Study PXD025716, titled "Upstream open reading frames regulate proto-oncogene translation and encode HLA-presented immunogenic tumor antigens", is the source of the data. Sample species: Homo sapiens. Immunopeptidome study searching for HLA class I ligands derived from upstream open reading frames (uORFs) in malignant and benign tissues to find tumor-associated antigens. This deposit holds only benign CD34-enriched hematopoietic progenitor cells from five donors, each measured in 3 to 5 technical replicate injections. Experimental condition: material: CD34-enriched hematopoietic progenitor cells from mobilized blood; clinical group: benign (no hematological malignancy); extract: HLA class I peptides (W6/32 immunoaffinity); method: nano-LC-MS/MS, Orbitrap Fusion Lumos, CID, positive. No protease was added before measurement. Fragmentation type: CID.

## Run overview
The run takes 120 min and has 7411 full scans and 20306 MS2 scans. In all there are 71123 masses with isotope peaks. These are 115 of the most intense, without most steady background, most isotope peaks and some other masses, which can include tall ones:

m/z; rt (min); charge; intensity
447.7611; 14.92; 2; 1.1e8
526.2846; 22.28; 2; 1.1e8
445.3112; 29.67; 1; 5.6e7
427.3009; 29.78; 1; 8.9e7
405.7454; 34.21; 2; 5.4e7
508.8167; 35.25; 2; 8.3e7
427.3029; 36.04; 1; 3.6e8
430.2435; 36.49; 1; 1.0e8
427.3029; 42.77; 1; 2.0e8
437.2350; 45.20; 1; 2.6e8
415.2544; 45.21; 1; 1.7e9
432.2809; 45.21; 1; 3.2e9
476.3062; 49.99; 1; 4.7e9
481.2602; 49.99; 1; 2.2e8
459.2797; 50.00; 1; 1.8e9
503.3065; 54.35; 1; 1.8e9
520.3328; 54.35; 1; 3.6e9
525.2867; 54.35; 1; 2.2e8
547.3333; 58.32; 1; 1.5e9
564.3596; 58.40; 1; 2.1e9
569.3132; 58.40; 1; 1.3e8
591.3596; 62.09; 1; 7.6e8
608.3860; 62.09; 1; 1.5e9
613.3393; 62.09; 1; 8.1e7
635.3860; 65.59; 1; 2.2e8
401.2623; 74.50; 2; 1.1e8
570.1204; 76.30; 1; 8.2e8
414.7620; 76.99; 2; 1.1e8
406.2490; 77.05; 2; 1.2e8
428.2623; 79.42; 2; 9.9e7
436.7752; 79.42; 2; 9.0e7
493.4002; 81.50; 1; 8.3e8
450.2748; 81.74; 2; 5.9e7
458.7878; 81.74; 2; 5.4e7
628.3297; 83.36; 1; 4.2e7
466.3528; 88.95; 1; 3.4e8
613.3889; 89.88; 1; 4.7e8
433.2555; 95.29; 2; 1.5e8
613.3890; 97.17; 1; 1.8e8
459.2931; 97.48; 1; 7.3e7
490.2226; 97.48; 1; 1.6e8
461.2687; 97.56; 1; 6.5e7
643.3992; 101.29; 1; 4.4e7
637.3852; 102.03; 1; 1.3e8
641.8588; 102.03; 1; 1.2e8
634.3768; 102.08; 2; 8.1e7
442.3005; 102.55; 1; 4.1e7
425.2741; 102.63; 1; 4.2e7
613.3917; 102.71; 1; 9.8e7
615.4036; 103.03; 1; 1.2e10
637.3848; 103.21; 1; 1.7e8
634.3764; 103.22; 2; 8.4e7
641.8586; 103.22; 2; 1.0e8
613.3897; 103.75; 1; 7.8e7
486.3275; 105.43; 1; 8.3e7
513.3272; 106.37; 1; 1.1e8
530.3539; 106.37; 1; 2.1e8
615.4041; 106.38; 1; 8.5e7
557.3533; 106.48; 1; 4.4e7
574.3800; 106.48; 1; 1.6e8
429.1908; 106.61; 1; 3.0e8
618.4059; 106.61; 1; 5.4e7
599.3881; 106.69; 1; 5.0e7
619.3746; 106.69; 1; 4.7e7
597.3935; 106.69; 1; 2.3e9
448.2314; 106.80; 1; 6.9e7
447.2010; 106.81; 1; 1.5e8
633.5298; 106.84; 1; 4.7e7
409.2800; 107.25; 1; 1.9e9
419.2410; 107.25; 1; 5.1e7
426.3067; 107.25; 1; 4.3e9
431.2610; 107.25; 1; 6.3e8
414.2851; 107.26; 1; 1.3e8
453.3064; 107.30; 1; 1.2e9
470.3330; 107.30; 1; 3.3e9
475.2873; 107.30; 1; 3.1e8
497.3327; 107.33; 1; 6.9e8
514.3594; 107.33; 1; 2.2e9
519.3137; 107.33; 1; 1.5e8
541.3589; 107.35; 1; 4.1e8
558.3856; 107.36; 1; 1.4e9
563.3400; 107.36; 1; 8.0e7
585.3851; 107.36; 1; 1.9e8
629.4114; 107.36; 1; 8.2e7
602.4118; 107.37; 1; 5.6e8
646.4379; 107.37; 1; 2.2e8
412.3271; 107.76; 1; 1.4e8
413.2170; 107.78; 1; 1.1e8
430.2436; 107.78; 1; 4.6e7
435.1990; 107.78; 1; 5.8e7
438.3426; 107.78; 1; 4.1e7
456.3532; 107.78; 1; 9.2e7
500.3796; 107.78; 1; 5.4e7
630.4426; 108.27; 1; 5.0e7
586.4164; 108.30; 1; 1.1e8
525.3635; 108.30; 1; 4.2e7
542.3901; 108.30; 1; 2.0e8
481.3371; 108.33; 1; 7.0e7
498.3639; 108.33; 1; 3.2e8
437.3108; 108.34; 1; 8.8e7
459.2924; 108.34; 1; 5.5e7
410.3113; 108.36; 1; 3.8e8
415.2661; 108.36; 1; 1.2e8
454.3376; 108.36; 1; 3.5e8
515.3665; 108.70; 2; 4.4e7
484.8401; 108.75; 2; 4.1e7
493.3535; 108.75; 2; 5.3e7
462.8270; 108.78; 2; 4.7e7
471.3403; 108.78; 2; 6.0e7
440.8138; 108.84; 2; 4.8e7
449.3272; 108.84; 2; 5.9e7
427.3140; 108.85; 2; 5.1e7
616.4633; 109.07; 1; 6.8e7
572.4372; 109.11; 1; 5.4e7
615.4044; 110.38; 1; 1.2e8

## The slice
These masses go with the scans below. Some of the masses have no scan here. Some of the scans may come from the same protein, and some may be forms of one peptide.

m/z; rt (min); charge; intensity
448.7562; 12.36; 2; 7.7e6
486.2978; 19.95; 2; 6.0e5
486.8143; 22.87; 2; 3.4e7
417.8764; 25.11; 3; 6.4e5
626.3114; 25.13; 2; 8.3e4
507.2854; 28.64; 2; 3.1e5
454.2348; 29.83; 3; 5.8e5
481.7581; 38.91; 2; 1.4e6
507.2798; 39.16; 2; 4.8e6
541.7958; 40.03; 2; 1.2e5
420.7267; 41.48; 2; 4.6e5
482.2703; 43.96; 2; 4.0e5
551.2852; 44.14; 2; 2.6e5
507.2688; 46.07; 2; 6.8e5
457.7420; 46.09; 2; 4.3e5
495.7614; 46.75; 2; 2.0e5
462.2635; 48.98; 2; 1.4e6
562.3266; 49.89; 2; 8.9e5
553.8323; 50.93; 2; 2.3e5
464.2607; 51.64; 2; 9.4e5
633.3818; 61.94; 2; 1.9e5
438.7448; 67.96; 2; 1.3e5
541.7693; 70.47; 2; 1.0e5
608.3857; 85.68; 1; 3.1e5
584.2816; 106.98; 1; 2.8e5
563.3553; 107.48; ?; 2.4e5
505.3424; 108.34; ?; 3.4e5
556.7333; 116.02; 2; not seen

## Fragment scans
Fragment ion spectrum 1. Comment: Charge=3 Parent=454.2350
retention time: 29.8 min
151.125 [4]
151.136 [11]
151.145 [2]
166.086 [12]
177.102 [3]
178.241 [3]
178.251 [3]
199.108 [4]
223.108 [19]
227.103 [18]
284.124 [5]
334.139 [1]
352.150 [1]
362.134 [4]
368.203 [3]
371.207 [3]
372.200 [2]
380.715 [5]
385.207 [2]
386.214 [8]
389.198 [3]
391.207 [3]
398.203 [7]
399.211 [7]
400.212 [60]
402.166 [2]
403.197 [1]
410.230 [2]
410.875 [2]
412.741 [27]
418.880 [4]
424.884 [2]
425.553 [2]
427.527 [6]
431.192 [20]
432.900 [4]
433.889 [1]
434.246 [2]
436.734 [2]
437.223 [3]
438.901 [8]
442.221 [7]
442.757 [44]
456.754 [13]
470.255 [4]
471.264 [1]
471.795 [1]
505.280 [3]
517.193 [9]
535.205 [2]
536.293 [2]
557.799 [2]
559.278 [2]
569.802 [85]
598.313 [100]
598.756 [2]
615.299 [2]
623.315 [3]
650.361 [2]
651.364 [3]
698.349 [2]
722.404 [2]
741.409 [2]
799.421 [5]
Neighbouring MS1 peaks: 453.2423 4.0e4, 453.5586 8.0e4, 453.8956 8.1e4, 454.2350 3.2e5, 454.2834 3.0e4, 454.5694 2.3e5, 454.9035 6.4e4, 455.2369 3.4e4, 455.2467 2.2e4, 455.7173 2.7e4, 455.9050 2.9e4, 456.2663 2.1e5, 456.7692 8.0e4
Ranked matches:
* RPRSSSQIPEGF (prob. 90%)
Peak annotations:
* 598.313 = b11 2+
* 569.802 = b10 2+
* 400.212 = b7 2+
* 431.192 = y4-H2O
* 223.108 = y2
* 227.103 = internal-PE
* 456.754 = b8 2+
* 166.086 = y1
* 284.124 = internal-PEG
* 799.421 = b7
* 199.108 = internal-PE-CO
* 505.280 = b9 2+
* 391.207 = b7-H2O 2+
* 334.139 = y3-H2O
* 352.150 = y3

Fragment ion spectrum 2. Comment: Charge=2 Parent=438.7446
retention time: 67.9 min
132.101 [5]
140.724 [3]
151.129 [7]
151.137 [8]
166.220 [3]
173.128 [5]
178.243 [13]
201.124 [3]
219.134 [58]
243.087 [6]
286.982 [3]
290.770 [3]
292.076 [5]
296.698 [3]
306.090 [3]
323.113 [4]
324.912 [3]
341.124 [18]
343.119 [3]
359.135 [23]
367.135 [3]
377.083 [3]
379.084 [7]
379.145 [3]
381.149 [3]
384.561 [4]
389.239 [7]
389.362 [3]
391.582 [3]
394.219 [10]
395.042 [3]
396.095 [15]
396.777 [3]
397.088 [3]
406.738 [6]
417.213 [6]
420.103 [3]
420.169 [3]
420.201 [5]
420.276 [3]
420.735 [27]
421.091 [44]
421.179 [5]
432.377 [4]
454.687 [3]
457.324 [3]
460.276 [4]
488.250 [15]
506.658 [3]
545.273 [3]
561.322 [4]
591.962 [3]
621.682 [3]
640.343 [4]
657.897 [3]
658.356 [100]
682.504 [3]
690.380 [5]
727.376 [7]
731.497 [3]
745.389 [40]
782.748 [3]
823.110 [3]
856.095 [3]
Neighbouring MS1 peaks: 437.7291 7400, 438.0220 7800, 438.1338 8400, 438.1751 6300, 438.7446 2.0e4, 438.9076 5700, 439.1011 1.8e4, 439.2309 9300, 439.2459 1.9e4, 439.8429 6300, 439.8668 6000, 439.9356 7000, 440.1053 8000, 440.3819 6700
Ranked matches:
* APFTAGLSL (prob. 99%)
Peak annotations:
* 658.356 = b7
* 219.134 = y2
* 745.389 = b8
* 488.250 = b5
* 727.376 = b8-H2O
* 389.239 = y4
* 417.213 = b4
* 132.101 = y1
* 690.380 = y7-H2O
* 460.276 = y5
* 561.322 = y6
* 640.343 = b7-H2O
* 201.124 = y2-H2O
* 545.273 = b6

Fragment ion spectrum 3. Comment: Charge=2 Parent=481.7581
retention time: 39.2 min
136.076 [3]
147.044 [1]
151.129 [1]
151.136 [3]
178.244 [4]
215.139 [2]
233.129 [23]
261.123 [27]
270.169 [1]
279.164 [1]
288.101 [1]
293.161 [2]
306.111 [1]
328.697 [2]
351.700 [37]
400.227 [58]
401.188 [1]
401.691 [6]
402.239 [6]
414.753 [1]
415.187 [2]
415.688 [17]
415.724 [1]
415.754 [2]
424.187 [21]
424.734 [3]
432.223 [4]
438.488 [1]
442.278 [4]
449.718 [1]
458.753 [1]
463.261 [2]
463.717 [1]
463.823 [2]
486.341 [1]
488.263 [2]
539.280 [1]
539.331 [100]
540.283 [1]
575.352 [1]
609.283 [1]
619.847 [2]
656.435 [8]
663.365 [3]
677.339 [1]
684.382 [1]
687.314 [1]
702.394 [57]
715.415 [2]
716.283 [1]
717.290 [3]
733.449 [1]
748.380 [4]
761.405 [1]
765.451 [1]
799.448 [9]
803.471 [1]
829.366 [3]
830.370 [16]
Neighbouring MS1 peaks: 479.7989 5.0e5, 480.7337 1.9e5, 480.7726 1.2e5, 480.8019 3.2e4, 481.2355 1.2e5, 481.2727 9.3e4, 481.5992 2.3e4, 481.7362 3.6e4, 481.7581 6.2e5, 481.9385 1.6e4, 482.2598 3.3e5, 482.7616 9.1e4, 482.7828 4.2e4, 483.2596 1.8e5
Ranked matches:
* YPYPRAPV (prob. 99%)
Peak annotations:
* 539.331 = y5
* 400.227 = y7 2+
* 702.394 = y6
* 351.700 = y6 2+
* 261.123 = b2
* 233.129 = a2
* 424.187 = b3
* 799.448 = y7
* 748.380 = b6
* 442.278 = y4
* 136.076 = immonium Y
* 215.139 = y2
* 488.263 = internal-YPRA
* 270.169 = y5 2+
* 677.339 = b5

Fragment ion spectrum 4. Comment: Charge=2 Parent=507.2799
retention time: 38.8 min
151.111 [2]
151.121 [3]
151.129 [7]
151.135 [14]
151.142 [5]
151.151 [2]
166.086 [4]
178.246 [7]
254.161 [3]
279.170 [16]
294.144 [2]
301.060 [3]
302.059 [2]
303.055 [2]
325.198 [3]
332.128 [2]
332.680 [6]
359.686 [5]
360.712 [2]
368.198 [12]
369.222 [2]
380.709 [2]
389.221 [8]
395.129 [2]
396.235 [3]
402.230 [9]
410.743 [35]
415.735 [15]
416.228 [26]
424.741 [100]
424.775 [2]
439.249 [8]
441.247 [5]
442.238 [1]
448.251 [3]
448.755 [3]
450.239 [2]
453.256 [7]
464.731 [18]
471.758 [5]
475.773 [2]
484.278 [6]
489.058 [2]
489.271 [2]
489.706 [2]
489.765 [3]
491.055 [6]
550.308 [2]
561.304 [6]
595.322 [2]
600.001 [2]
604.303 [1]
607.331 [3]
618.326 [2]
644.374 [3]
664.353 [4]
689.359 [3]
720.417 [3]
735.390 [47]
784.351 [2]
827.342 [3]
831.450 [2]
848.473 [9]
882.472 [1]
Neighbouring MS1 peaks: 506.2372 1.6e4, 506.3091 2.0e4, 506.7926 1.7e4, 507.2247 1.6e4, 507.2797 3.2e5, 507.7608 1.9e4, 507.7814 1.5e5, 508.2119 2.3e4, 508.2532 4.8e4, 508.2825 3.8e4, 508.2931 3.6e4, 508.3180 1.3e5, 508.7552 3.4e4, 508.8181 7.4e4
Ranked matches:
* APRAGPGQLF (prob. 99%)
Peak annotations:
* 424.741 = b9 2+
* 735.390 = b8
* 416.228 = b9-NH3 2+
* 279.170 = y2
* 415.735 = b9-H2O 2+
* 368.198 = b8 2+
* 848.473 = b9
* 389.221 = y3-H2O
* 453.256 = b5
* 561.304 = y5
* 471.758 = y9 2+
* 359.686 = b8-NH3 2+
* 166.086 = y1
* 325.198 = b3
* 396.235 = b4
* 689.359 = y7
* 254.161 = internal-PR
* 607.331 = b7
* 618.326 = y6
* 831.450 = b9-NH3
* 550.308 = b6

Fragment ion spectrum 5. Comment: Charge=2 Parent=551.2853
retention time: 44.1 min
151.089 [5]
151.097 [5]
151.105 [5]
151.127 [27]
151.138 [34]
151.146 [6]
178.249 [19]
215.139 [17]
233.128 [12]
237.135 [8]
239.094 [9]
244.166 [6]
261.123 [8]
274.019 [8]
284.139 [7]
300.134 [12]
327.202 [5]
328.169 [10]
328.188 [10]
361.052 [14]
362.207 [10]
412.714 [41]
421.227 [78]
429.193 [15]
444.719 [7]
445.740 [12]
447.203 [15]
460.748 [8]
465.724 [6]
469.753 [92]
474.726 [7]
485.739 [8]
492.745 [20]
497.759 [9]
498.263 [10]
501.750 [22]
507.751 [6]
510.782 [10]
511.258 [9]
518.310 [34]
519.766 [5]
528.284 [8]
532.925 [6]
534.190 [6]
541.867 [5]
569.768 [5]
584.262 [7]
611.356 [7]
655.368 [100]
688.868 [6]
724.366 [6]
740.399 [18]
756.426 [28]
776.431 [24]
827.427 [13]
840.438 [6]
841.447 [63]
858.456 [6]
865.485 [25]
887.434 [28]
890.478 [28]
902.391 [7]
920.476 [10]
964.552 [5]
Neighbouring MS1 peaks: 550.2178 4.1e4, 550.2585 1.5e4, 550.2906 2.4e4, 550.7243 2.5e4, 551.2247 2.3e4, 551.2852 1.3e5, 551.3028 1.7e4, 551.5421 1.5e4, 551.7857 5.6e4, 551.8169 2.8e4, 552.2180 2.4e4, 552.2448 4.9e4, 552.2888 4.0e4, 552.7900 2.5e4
Ranked matches:
* YPWHRFPV (prob. 99%)
Peak annotations:
* 655.368 = y5
* 469.753 = y7 2+
* 421.227 = y6 2+
* 841.447 = y6
* 412.714 = y6-NH3 2+
* 518.310 = y4
* 887.434 = b6
* 492.745 = b7 2+
* 215.139 = y2
* 429.193 = b3-H2O
* 447.203 = b3
* 233.128 = a2
* 328.188 = y5 2+
* 362.207 = y3
* 261.123 = b2
* 584.262 = b4
* 284.139 = internal-PW
* 724.366 = internal-PWHRF

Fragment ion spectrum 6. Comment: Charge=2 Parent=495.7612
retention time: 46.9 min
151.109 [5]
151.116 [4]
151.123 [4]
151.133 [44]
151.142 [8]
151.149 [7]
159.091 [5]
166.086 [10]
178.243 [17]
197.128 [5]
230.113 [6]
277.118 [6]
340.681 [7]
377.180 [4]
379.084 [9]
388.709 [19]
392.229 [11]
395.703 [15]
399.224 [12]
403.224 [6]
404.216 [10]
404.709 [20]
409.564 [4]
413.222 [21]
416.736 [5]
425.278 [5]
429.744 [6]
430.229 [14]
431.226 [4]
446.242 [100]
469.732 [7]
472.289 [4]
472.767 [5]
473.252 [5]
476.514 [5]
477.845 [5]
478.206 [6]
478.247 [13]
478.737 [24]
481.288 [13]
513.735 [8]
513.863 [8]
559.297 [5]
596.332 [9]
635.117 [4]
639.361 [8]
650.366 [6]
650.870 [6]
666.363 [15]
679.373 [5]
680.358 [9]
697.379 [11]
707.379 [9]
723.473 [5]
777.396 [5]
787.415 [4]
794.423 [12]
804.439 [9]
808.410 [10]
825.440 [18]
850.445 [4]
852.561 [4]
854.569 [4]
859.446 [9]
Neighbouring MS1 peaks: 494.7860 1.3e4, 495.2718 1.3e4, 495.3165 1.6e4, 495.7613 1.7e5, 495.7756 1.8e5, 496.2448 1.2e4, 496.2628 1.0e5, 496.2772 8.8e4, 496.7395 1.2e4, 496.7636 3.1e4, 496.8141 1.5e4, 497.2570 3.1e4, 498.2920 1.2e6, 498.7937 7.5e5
Ranked matches:
* WPRGVTQF (prob. 99%)
Peak annotations:
* 413.222 = b7 2+
* 404.709 = b7-NH3 2+
* 825.440 = b7
* 697.379 = b6
* 808.410 = b7-NH3
* 404.216 = b7-H2O 2+
* 166.086 = y1
* 596.332 = b5
* 707.379 = y6
* 680.358 = b6-NH3
* 804.439 = y7
* 639.361 = internal-PRGVTQ
* 340.681 = b6-NH3 2+
* 277.118 = y2-NH3
* 159.091 = immonium W
* 679.373 = b6-H2O
* 377.180 = y3-H2O
* 787.415 = y7-NH3

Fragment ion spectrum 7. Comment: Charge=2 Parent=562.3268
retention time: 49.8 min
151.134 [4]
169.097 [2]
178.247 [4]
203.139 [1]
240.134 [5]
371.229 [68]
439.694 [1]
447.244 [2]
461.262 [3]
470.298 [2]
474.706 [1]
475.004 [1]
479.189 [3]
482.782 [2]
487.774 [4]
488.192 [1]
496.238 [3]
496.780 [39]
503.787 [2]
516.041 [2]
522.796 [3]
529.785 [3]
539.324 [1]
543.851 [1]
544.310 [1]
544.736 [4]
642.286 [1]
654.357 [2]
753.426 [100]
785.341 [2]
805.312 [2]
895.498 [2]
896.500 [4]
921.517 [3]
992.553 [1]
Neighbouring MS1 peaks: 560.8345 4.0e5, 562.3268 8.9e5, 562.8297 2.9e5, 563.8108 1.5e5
Ranked matches:
* TPRDLAVPAAL (prob. 90%)
Peak annotations:
* 753.426 = b7
* 371.229 = y4
* 496.780 = b10 2+
* 240.134 = internal-PAA
* 487.774 = b10-H2O 2+
* 921.517 = b9
* 461.262 = b9 2+
* 654.357 = b6
* 169.097 = internal-PA
* 470.298 = y5
* 992.553 = b10
* 203.139 = y2

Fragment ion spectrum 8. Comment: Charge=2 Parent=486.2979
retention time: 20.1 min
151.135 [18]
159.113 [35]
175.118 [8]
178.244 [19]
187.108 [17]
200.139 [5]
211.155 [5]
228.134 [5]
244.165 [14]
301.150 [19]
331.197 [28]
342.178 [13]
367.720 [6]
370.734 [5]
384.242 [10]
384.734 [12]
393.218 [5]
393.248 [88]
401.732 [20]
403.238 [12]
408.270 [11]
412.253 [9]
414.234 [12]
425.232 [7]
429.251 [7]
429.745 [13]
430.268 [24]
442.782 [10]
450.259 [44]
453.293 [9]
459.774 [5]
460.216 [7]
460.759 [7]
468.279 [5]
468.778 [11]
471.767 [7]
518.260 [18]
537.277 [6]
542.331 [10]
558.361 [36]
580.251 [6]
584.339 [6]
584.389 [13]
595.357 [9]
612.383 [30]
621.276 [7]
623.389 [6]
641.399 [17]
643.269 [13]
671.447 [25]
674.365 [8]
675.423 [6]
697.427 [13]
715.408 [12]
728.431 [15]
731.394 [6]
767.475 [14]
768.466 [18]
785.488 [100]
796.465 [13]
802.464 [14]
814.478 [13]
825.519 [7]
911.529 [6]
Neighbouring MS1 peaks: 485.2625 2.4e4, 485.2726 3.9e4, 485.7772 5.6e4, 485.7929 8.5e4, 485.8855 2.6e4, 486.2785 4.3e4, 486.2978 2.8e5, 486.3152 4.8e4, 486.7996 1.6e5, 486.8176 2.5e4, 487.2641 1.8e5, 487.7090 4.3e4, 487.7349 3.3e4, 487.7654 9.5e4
Ranked matches:
* SVNLKVSPK (prob. 99%)
Peak annotations:
* 785.488 = y7
* 393.248 = y7 2+
* 558.361 = y5
* 159.113 = a2
* 331.197 = y3
* 671.447 = y6
* 430.268 = y4
* 301.150 = b3
* 768.466 = y7-NH3
* 641.399 = b6
* 187.108 = b2
* 728.431 = b7
* 767.475 = y7-H2O
* 244.165 = y2
* 414.234 = b4
* 384.734 = y7-NH3 2+
* 542.331 = b5
* 442.782 = y8 2+
* 384.242 = y7-H2O 2+
* 412.253 = y4-H2O
* 623.389 = b6-H2O
Probable co-eluting peptide: GVADKILKK (2+), giving b3 228.134, b6 584.339, b7 697.427, b8 825.519

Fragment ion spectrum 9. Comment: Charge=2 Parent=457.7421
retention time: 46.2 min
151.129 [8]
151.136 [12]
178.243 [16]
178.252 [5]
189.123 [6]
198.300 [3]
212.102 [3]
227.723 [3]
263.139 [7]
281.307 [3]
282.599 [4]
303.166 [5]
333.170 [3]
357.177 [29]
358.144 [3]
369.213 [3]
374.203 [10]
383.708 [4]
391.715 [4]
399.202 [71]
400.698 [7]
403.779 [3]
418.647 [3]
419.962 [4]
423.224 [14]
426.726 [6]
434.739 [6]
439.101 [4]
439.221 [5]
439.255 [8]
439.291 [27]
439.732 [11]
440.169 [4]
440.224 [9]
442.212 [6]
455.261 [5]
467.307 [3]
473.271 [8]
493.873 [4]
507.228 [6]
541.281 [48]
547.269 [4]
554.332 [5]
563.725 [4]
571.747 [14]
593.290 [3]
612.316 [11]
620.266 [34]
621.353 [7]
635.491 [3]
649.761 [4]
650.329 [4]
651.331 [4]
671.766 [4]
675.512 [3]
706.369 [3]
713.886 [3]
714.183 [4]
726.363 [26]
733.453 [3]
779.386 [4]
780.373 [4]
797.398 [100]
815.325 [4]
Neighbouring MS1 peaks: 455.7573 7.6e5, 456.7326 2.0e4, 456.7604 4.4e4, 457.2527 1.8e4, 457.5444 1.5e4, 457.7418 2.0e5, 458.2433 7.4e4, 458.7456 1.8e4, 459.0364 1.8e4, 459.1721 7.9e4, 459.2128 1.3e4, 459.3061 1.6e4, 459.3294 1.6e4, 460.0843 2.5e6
Ranked matches:
* NPMVVANAV (prob. 99%)
Peak annotations:
* 797.398 = b8
* 541.281 = b5
* 357.177 = y4-NH3
* 726.363 = b7
* 612.316 = b6
* 374.203 = y4
* 473.271 = y5
* 442.212 = b4
* 189.123 = y2
* 303.166 = y3
* 779.386 = b8-H2O
* 780.373 = b8-NH3
* 212.102 = b2

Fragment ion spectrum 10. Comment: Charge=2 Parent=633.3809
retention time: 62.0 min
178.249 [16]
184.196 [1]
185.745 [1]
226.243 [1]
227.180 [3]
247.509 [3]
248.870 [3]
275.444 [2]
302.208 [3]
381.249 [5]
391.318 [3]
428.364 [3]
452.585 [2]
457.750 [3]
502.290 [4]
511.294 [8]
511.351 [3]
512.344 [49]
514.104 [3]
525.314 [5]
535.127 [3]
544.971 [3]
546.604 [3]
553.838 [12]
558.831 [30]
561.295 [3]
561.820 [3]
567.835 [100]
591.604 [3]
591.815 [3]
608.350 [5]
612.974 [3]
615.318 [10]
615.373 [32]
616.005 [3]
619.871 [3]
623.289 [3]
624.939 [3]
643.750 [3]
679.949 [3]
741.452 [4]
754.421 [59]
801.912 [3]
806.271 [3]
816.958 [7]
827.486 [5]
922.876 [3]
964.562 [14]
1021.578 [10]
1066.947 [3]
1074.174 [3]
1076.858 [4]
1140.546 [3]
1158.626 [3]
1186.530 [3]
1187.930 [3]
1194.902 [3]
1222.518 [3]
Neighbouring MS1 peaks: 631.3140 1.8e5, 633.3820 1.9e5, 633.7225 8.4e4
Ranked matches:
* SPRALTQPLGLL (prob. 90%)
Peak annotations:
* 567.835 = b11 2+
* 754.421 = b7
* 512.344 = y5
* 558.831 = b11-H2O 2+
* 964.562 = b9
* 1021.578 = b10
* 511.294 = b10 2+
* 608.350 = b6-H2O
* 525.314 = b5
* 381.249 = internal-PLGL
* 741.452 = y7
* 502.290 = b10-H2O 2+
* 302.208 = y3

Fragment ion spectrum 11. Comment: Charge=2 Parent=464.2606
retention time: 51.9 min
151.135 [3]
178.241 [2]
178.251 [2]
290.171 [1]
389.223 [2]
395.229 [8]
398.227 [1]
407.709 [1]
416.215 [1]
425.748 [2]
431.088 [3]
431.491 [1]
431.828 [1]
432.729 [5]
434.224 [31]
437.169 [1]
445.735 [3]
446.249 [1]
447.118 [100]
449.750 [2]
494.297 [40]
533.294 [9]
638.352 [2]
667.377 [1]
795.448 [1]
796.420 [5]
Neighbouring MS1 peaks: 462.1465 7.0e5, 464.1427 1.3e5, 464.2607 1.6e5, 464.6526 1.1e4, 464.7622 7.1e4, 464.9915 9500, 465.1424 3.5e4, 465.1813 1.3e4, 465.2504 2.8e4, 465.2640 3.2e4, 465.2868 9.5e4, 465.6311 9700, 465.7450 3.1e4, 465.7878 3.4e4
Ranked matches:
* SPPLVGSSAL (prob. 90%)
Peak annotations:
* 494.297 = b5
* 434.224 = y5
* 533.294 = y6
* 395.229 = b4
* 796.420 = b9
* 638.352 = b7
* 290.171 = y3
* 416.215 = y5-H2O

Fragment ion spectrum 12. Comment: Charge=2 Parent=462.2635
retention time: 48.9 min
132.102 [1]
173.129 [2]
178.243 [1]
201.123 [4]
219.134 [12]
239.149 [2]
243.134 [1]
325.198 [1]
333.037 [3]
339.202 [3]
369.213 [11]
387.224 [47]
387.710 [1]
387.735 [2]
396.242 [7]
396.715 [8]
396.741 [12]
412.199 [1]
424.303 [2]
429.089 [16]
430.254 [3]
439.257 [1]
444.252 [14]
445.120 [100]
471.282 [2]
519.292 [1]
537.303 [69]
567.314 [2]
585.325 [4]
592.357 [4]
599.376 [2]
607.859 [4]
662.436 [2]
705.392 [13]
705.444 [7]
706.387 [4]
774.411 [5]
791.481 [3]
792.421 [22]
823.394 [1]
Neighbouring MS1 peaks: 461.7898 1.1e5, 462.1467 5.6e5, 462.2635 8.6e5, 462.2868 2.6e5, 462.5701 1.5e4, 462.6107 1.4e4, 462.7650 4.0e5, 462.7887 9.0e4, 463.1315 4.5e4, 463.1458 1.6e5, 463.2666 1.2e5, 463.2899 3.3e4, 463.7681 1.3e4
Ranked matches:
* IPQPTPASL (prob. 99%)
Peak annotations:
* 537.303 = b5
* 387.224 = y4
* 792.421 = b8
* 705.392 = b7
* 219.134 = y2
* 369.213 = y4-H2O
* 774.411 = b8-H2O
* 585.325 = y6
* 201.123 = y2-H2O
* 339.202 = b3
* 567.314 = y6-H2O
* 519.292 = b5-H2O
* 132.102 = y1
Probable co-eluting peptide: APRPGLLSL (2+), giving b3 325.198, b6 592.357, y6 599.376, b7 705.444

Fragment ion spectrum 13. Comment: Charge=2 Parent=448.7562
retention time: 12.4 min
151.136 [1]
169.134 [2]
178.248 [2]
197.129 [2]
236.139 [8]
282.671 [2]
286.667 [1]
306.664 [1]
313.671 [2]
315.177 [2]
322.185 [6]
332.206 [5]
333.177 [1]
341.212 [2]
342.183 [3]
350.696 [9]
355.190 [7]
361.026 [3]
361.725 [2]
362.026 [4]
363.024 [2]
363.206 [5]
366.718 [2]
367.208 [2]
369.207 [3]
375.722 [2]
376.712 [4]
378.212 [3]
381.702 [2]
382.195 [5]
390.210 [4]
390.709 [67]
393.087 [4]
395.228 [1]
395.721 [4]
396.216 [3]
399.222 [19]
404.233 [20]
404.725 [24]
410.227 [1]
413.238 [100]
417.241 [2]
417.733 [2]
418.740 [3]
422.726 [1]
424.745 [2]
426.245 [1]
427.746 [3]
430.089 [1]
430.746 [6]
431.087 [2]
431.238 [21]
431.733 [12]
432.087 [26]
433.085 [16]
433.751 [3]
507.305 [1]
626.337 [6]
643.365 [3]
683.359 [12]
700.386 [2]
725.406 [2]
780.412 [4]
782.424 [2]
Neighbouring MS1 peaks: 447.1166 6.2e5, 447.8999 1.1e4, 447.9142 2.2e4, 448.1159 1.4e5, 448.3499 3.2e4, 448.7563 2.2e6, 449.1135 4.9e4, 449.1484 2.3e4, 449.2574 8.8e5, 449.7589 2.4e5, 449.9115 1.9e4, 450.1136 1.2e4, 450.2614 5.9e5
Ranked matches:
* VPGPRRSGA (prob. 99%)
Peak annotations:
* 390.709 = y8-NH3 2+
* 404.233 = b8 2+
* 399.222 = y8 2+
* 683.359 = y7-NH3
* 350.696 = y7 2+
* 236.139 = b3-H2O
* 626.337 = y6-NH3
* 322.185 = y6 2+
* 332.206 = b6 2+
* 390.210 = y4
* 780.412 = y8-NH3
* 395.721 = b8-NH3 2+
* 643.365 = y6
* 342.183 = y7-NH3 2+
* 169.134 = a2
* 197.129 = b2
* 700.386 = y7
* 366.718 = b7-H2O 2+
* 367.208 = b7-NH3 2+
* 375.722 = b7 2+
* 313.671 = y6-NH3 2+
* 507.305 = b5
* 395.228 = b8-H2O 2+

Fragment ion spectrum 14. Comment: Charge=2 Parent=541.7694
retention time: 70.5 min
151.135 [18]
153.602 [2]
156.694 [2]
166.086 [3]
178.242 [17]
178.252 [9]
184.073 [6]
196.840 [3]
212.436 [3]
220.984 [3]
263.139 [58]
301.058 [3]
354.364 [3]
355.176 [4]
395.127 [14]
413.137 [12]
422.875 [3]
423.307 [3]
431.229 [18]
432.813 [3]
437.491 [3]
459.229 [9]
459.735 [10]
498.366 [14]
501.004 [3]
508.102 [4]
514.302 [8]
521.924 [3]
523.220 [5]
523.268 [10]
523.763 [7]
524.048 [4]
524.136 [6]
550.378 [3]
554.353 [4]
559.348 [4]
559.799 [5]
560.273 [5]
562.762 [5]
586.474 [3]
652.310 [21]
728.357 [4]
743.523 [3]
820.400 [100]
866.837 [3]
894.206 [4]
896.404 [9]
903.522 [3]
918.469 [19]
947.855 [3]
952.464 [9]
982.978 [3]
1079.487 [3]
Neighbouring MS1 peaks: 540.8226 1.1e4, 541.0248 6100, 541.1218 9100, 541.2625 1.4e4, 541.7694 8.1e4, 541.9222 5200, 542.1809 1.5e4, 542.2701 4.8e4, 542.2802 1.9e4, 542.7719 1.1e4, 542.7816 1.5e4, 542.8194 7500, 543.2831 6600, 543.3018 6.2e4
Ranked matches:
* APWPAEPAPF (prob. 99%)
Peak annotations:
* 820.400 = b8
* 263.139 = y2
* 652.310 = b6
* 431.229 = y4
* 523.268 = b5
* 560.273 = y5
* 355.176 = b3
* 728.357 = y7
* 166.086 = y1

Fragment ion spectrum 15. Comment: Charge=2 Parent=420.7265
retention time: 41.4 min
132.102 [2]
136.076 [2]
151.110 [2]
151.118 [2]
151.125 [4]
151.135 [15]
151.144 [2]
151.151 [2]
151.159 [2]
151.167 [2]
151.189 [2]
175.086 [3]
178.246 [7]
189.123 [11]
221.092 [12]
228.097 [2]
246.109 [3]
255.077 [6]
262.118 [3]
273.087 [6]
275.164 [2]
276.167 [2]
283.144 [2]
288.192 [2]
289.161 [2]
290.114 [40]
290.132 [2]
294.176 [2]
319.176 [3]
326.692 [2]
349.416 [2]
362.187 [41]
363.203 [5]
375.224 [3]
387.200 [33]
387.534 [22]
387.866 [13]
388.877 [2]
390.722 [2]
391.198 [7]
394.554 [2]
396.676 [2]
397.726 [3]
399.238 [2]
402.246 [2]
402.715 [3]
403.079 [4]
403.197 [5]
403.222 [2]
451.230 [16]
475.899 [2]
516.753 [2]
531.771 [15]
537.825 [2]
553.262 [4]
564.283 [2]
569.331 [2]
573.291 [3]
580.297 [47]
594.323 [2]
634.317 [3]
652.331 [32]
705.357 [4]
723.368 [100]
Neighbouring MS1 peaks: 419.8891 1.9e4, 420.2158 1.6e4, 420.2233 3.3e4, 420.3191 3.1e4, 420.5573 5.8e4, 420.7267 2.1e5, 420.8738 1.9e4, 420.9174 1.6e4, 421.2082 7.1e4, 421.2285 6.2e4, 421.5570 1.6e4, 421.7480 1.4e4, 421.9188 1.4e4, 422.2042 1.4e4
Ranked matches:
* SPSPPSVAV (prob. 99%)
Peak annotations:
* 723.368 = b8
* 652.331 = b7
* 189.123 = y2
* 705.357 = b8-H2O
* 553.262 = b6
* 634.317 = b7-H2O
* 375.224 = y4
* 569.331 = y6
* 288.192 = y3

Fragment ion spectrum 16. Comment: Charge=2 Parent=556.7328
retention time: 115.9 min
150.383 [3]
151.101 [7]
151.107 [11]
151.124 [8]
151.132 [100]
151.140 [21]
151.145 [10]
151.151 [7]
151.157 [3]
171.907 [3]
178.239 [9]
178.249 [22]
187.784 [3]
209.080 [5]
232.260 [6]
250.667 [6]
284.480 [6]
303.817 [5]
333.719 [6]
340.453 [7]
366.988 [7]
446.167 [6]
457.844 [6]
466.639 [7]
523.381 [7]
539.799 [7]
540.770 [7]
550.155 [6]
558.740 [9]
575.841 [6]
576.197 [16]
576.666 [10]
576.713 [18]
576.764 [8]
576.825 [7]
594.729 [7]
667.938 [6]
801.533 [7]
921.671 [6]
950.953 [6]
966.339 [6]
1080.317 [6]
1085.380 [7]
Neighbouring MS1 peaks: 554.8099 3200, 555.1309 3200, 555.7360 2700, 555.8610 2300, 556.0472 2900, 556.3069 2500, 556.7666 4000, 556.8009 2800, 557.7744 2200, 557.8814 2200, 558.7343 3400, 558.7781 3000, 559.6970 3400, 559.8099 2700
Ranked matches: none found

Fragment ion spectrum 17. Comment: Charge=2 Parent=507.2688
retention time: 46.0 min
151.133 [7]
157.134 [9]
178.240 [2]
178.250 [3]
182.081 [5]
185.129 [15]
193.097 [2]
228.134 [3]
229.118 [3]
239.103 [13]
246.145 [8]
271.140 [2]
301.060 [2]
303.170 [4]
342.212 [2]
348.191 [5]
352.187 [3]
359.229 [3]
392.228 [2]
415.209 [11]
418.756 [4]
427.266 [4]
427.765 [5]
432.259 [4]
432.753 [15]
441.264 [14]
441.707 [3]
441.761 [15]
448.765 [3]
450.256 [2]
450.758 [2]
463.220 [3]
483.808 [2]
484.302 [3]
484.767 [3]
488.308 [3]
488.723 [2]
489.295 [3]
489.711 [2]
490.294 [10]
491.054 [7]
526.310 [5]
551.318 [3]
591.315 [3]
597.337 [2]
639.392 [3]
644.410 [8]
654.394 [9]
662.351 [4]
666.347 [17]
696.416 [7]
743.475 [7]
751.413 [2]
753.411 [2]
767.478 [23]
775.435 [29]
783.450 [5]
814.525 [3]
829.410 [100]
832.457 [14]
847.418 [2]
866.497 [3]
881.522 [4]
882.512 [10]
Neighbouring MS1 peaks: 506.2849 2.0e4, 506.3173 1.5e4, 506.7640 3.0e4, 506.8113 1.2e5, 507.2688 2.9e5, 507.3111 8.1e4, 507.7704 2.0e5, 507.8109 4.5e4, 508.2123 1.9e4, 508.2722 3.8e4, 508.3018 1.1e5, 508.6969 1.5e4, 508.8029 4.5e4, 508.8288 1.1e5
Ranked matches:
* ALYDKALGY (prob. 99%)
Peak annotations:
* 829.410 = y7
* 775.435 = b7
* 666.347 = y6
* 185.129 = b2
* 832.457 = b8
* 239.103 = y2
* 415.209 = y7 2+
* 157.134 = a2
* 348.191 = b3
* 182.081 = y1
* 662.351 = b6
* 551.318 = y5
* 591.315 = b5
* 463.220 = b4
* 352.187 = y3

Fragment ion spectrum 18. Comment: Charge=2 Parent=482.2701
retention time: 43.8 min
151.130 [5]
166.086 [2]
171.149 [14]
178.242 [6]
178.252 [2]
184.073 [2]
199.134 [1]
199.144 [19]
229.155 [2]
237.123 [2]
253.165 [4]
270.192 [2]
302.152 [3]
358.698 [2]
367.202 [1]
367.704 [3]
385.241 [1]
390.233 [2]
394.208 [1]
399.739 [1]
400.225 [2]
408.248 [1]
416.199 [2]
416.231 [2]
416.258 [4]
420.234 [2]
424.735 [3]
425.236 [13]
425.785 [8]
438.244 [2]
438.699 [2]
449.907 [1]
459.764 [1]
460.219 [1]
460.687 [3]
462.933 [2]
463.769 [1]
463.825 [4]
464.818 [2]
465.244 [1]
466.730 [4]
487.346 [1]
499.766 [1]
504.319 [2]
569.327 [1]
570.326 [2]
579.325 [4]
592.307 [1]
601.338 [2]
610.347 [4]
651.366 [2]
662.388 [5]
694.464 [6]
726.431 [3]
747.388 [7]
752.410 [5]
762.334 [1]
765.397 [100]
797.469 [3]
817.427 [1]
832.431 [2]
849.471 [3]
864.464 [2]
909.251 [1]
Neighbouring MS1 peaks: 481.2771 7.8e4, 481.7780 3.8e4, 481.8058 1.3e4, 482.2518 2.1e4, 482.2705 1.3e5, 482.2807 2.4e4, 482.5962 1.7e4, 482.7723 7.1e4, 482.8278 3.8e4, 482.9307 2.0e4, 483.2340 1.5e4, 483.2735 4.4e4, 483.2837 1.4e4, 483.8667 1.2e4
Ranked matches:
* VVCGTPLFK (prob. 99%)
Peak annotations:
* 765.397 = y7
* 199.144 = b2
* 171.149 = a2
* 747.388 = y7-H2O
* 662.388 = y6
* 302.152 = b3
* 504.319 = y4
* 864.464 = y8
* 817.427 = b8
* 460.219 = b5

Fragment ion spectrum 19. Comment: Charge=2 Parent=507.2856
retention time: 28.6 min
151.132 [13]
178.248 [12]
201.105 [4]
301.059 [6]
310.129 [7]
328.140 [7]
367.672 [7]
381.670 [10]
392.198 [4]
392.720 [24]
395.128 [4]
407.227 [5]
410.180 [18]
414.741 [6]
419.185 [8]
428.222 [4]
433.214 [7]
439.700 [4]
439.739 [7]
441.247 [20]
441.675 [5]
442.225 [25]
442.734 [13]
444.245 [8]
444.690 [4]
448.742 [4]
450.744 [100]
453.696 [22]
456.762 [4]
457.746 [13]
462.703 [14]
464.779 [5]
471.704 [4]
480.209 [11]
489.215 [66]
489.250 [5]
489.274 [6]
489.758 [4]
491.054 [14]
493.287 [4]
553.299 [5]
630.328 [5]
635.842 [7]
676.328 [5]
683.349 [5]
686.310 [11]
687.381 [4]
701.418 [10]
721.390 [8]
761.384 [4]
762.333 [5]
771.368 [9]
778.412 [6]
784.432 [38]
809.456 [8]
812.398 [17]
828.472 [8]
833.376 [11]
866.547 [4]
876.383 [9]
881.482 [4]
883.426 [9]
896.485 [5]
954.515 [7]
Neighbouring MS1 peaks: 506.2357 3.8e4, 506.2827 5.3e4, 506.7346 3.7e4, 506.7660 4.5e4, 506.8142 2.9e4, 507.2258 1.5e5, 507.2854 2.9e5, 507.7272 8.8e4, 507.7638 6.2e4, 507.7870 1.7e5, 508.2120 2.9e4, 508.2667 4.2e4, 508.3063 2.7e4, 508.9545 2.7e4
Ranked matches:
* TPNPKIASSV (prob. 90%)
Peak annotations:
* 701.418 = y7
* 809.456 = b8
* 439.739 = b9-H2O 2+
* 896.485 = b9
* 456.762 = y9 2+
* 448.742 = b9 2+
* 392.198 = b4-H2O

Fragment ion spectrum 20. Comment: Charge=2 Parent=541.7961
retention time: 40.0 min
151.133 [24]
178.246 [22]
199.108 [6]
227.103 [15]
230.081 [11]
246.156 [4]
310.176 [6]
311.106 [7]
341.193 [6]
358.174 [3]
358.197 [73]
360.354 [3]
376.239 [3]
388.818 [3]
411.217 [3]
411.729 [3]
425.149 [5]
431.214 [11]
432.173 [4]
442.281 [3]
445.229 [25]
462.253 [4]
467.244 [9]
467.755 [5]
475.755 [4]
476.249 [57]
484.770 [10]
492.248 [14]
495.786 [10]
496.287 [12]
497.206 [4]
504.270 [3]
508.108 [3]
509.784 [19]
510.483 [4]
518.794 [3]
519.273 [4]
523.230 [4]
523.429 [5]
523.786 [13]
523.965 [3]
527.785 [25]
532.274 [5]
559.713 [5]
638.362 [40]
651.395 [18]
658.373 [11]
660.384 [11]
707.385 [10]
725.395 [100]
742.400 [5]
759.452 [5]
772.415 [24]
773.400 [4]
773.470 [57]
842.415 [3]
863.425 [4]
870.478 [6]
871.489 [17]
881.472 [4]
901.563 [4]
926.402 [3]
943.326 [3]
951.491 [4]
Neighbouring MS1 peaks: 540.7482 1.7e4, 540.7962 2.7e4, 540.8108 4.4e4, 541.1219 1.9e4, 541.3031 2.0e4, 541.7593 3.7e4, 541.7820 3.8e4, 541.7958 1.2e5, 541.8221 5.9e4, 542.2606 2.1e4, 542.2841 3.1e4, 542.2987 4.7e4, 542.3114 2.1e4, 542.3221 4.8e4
Ranked matches:
* SPRSPISPEL (prob. 99%)
Peak annotations:
* 725.395 = b7
* 358.197 = y3
* 476.249 = b9 2+
* 638.362 = b6
* 445.229 = y4
* 227.103 = internal-PE
* 707.385 = b7-H2O
* 467.244 = b9-H2O 2+
* 199.108 = internal-PE-CO
* 341.193 = b3
* 742.400 = y7
* 951.491 = b9
* 881.472 = y8-NH3
* 411.729 = b8 2+

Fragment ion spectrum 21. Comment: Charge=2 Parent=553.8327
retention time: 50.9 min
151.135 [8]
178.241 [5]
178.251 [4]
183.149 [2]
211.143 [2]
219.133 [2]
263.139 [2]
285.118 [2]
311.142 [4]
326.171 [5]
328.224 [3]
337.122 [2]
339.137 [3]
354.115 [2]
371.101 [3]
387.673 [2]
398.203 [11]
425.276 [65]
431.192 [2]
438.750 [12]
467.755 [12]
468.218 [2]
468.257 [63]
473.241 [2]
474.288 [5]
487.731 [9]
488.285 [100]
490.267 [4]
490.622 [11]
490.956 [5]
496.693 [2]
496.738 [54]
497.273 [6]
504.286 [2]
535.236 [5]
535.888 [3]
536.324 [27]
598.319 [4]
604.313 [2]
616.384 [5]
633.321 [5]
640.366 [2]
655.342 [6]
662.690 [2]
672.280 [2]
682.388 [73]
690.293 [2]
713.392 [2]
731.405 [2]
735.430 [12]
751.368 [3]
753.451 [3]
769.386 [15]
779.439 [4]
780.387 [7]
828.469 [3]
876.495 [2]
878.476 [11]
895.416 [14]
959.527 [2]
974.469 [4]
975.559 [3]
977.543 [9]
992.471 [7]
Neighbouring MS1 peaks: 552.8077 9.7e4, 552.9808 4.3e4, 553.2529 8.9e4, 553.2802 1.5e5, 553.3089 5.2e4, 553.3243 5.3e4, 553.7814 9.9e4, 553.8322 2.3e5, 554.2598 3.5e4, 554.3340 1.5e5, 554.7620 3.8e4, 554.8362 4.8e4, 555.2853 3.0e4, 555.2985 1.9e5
Ranked matches:
* VPRSLEPPVL (prob. 90%)
Peak annotations:
* 488.285 = b9 2+
* 682.388 = b6
* 425.276 = y4
* 536.324 = b5-NH3
* 438.750 = b8 2+
* 779.439 = b7
* 975.559 = b9
* 328.224 = y3
* 876.495 = b8

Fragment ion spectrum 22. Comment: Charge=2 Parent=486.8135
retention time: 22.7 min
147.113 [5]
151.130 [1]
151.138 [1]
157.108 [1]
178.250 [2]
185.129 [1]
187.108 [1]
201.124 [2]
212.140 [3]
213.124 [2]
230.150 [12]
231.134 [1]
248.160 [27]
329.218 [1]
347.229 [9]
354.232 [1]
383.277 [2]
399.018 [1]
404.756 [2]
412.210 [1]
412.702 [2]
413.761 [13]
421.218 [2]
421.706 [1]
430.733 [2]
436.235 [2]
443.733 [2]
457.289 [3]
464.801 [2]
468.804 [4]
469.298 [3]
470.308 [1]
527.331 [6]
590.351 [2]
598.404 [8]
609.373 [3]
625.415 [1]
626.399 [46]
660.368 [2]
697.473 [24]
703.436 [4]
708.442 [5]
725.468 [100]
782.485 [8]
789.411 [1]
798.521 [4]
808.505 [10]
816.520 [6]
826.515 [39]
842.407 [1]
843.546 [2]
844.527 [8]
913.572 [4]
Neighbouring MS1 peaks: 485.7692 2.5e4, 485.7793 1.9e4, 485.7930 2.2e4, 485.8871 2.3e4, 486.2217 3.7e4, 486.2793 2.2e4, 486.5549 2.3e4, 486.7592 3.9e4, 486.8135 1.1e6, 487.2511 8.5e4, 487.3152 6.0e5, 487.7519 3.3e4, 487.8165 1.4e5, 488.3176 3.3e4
Ranked matches:
* RILSGVVTK (prob. 99%)
Peak annotations:
* 725.468 = b7
* 626.399 = b6
* 826.515 = b8
* 248.160 = y2
* 697.473 = a7
* 413.761 = b8 2+
* 230.150 = y2-H2O
* 808.505 = b8-H2O
* 347.229 = y3
* 598.404 = a6
* 816.520 = y8
* 527.331 = b5
* 147.113 = y1
* 708.442 = b7-NH3
* 798.521 = a8
* 703.436 = y7
* 609.373 = b6-NH3
* 590.351 = y6
* 383.277 = b3
* 201.124 = internal-LS
* 404.756 = b8-H2O 2+
* 329.218 = y3-H2O
* 231.134 = y2-NH3
* 354.232 = b7-H2O 2+
* 470.308 = b4

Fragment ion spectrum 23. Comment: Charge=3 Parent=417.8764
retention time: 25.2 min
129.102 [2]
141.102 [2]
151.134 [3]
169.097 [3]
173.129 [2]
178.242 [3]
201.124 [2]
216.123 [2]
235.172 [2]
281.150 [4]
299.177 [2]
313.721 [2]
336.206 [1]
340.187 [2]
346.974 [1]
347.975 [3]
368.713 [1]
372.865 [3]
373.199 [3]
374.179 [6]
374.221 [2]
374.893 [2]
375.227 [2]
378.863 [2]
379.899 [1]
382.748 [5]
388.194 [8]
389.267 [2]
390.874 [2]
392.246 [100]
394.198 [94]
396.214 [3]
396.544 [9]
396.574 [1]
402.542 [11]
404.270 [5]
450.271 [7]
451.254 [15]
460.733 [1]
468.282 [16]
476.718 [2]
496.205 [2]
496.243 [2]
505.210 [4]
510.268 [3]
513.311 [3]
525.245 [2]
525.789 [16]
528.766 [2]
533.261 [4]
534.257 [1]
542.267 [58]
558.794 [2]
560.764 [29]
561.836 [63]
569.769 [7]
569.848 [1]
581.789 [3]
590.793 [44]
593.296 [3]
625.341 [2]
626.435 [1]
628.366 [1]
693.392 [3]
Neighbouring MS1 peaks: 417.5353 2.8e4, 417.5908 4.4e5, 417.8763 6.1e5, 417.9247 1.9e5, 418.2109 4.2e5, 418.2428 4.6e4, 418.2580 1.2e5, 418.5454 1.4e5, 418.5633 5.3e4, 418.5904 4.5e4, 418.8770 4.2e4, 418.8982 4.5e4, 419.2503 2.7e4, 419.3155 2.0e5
Ranked matches:
* APYERRAM(ox)EL (prob. 99%)
Peak annotations:
* 394.198 = y9 3+
* 542.267 = y8 2+
* 590.793 = y9 2+
* 560.764 = b9 2+
* 396.544 = parent-CH4SO 3+
* 533.261 = y8-H2O 2+
* 396.214 = y6 2+
* 169.097 = b2
* 581.789 = y9-H2O 2+
* 510.268 = y8-CH4SO 2+
* 141.102 = a2
* 496.243 = b8 2+
* 558.794 = y9-CH4SO 2+
* 460.733 = y7 2+

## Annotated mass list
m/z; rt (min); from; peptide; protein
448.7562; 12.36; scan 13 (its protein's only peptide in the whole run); VPGPRRSGA; TM9SF2 (rests on one peptide)
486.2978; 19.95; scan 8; SVNLKVSPK; PSIP1
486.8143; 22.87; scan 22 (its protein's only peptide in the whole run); RILSGVVTK; RPS11 (rests on one peptide)
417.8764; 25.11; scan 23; APYERRAM(ox)EL; RPL36
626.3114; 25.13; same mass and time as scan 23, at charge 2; APYERRAM(ox)EL; RPL36
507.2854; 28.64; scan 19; TPNPKIASSV; NEDD1
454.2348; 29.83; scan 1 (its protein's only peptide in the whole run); RPRSSSQIPEGF; WDR7 (rests on one peptide)
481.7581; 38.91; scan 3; YPYPRAPV; HNRNPU
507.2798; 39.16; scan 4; APRAGPGQLF; RASAL3
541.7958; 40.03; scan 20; SPRSPISPEL; KANSL1
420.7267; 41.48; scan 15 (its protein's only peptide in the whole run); SPSPPSVAV; COP1 (rests on one peptide)
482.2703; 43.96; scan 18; VVCGTPLFK; MSRB3
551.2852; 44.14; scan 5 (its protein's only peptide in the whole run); YPWHRFPV; LY75 (rests on one peptide)
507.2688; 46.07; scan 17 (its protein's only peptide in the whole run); ALYDKALGY; TTC22 (rests on one peptide)
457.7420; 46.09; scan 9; NPMVVANAV; AP1B1 (or a close relative)
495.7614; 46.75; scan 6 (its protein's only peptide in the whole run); WPRGVTQF; NUDT21 (rests on one peptide)
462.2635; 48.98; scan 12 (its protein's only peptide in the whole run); IPQPTPASL; GATAD2A (rests on one peptide)
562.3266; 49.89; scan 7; TPRDLAVPAAL; NUP210
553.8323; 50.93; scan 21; VPRSLEPPVL; KDM5A
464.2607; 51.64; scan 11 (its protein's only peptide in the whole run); SPPLVGSSAL; RREB1 (rests on one peptide)
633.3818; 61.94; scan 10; SPRALTQPLGLL; MYADM
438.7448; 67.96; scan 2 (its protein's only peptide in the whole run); APFTAGLSL; APOL4 (rests on one peptide)
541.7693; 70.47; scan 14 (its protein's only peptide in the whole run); APWPAEPAPF; CEBPD (rests on one peptide)
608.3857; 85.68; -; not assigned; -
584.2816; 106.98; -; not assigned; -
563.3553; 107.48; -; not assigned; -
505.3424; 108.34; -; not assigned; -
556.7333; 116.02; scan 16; not assigned; -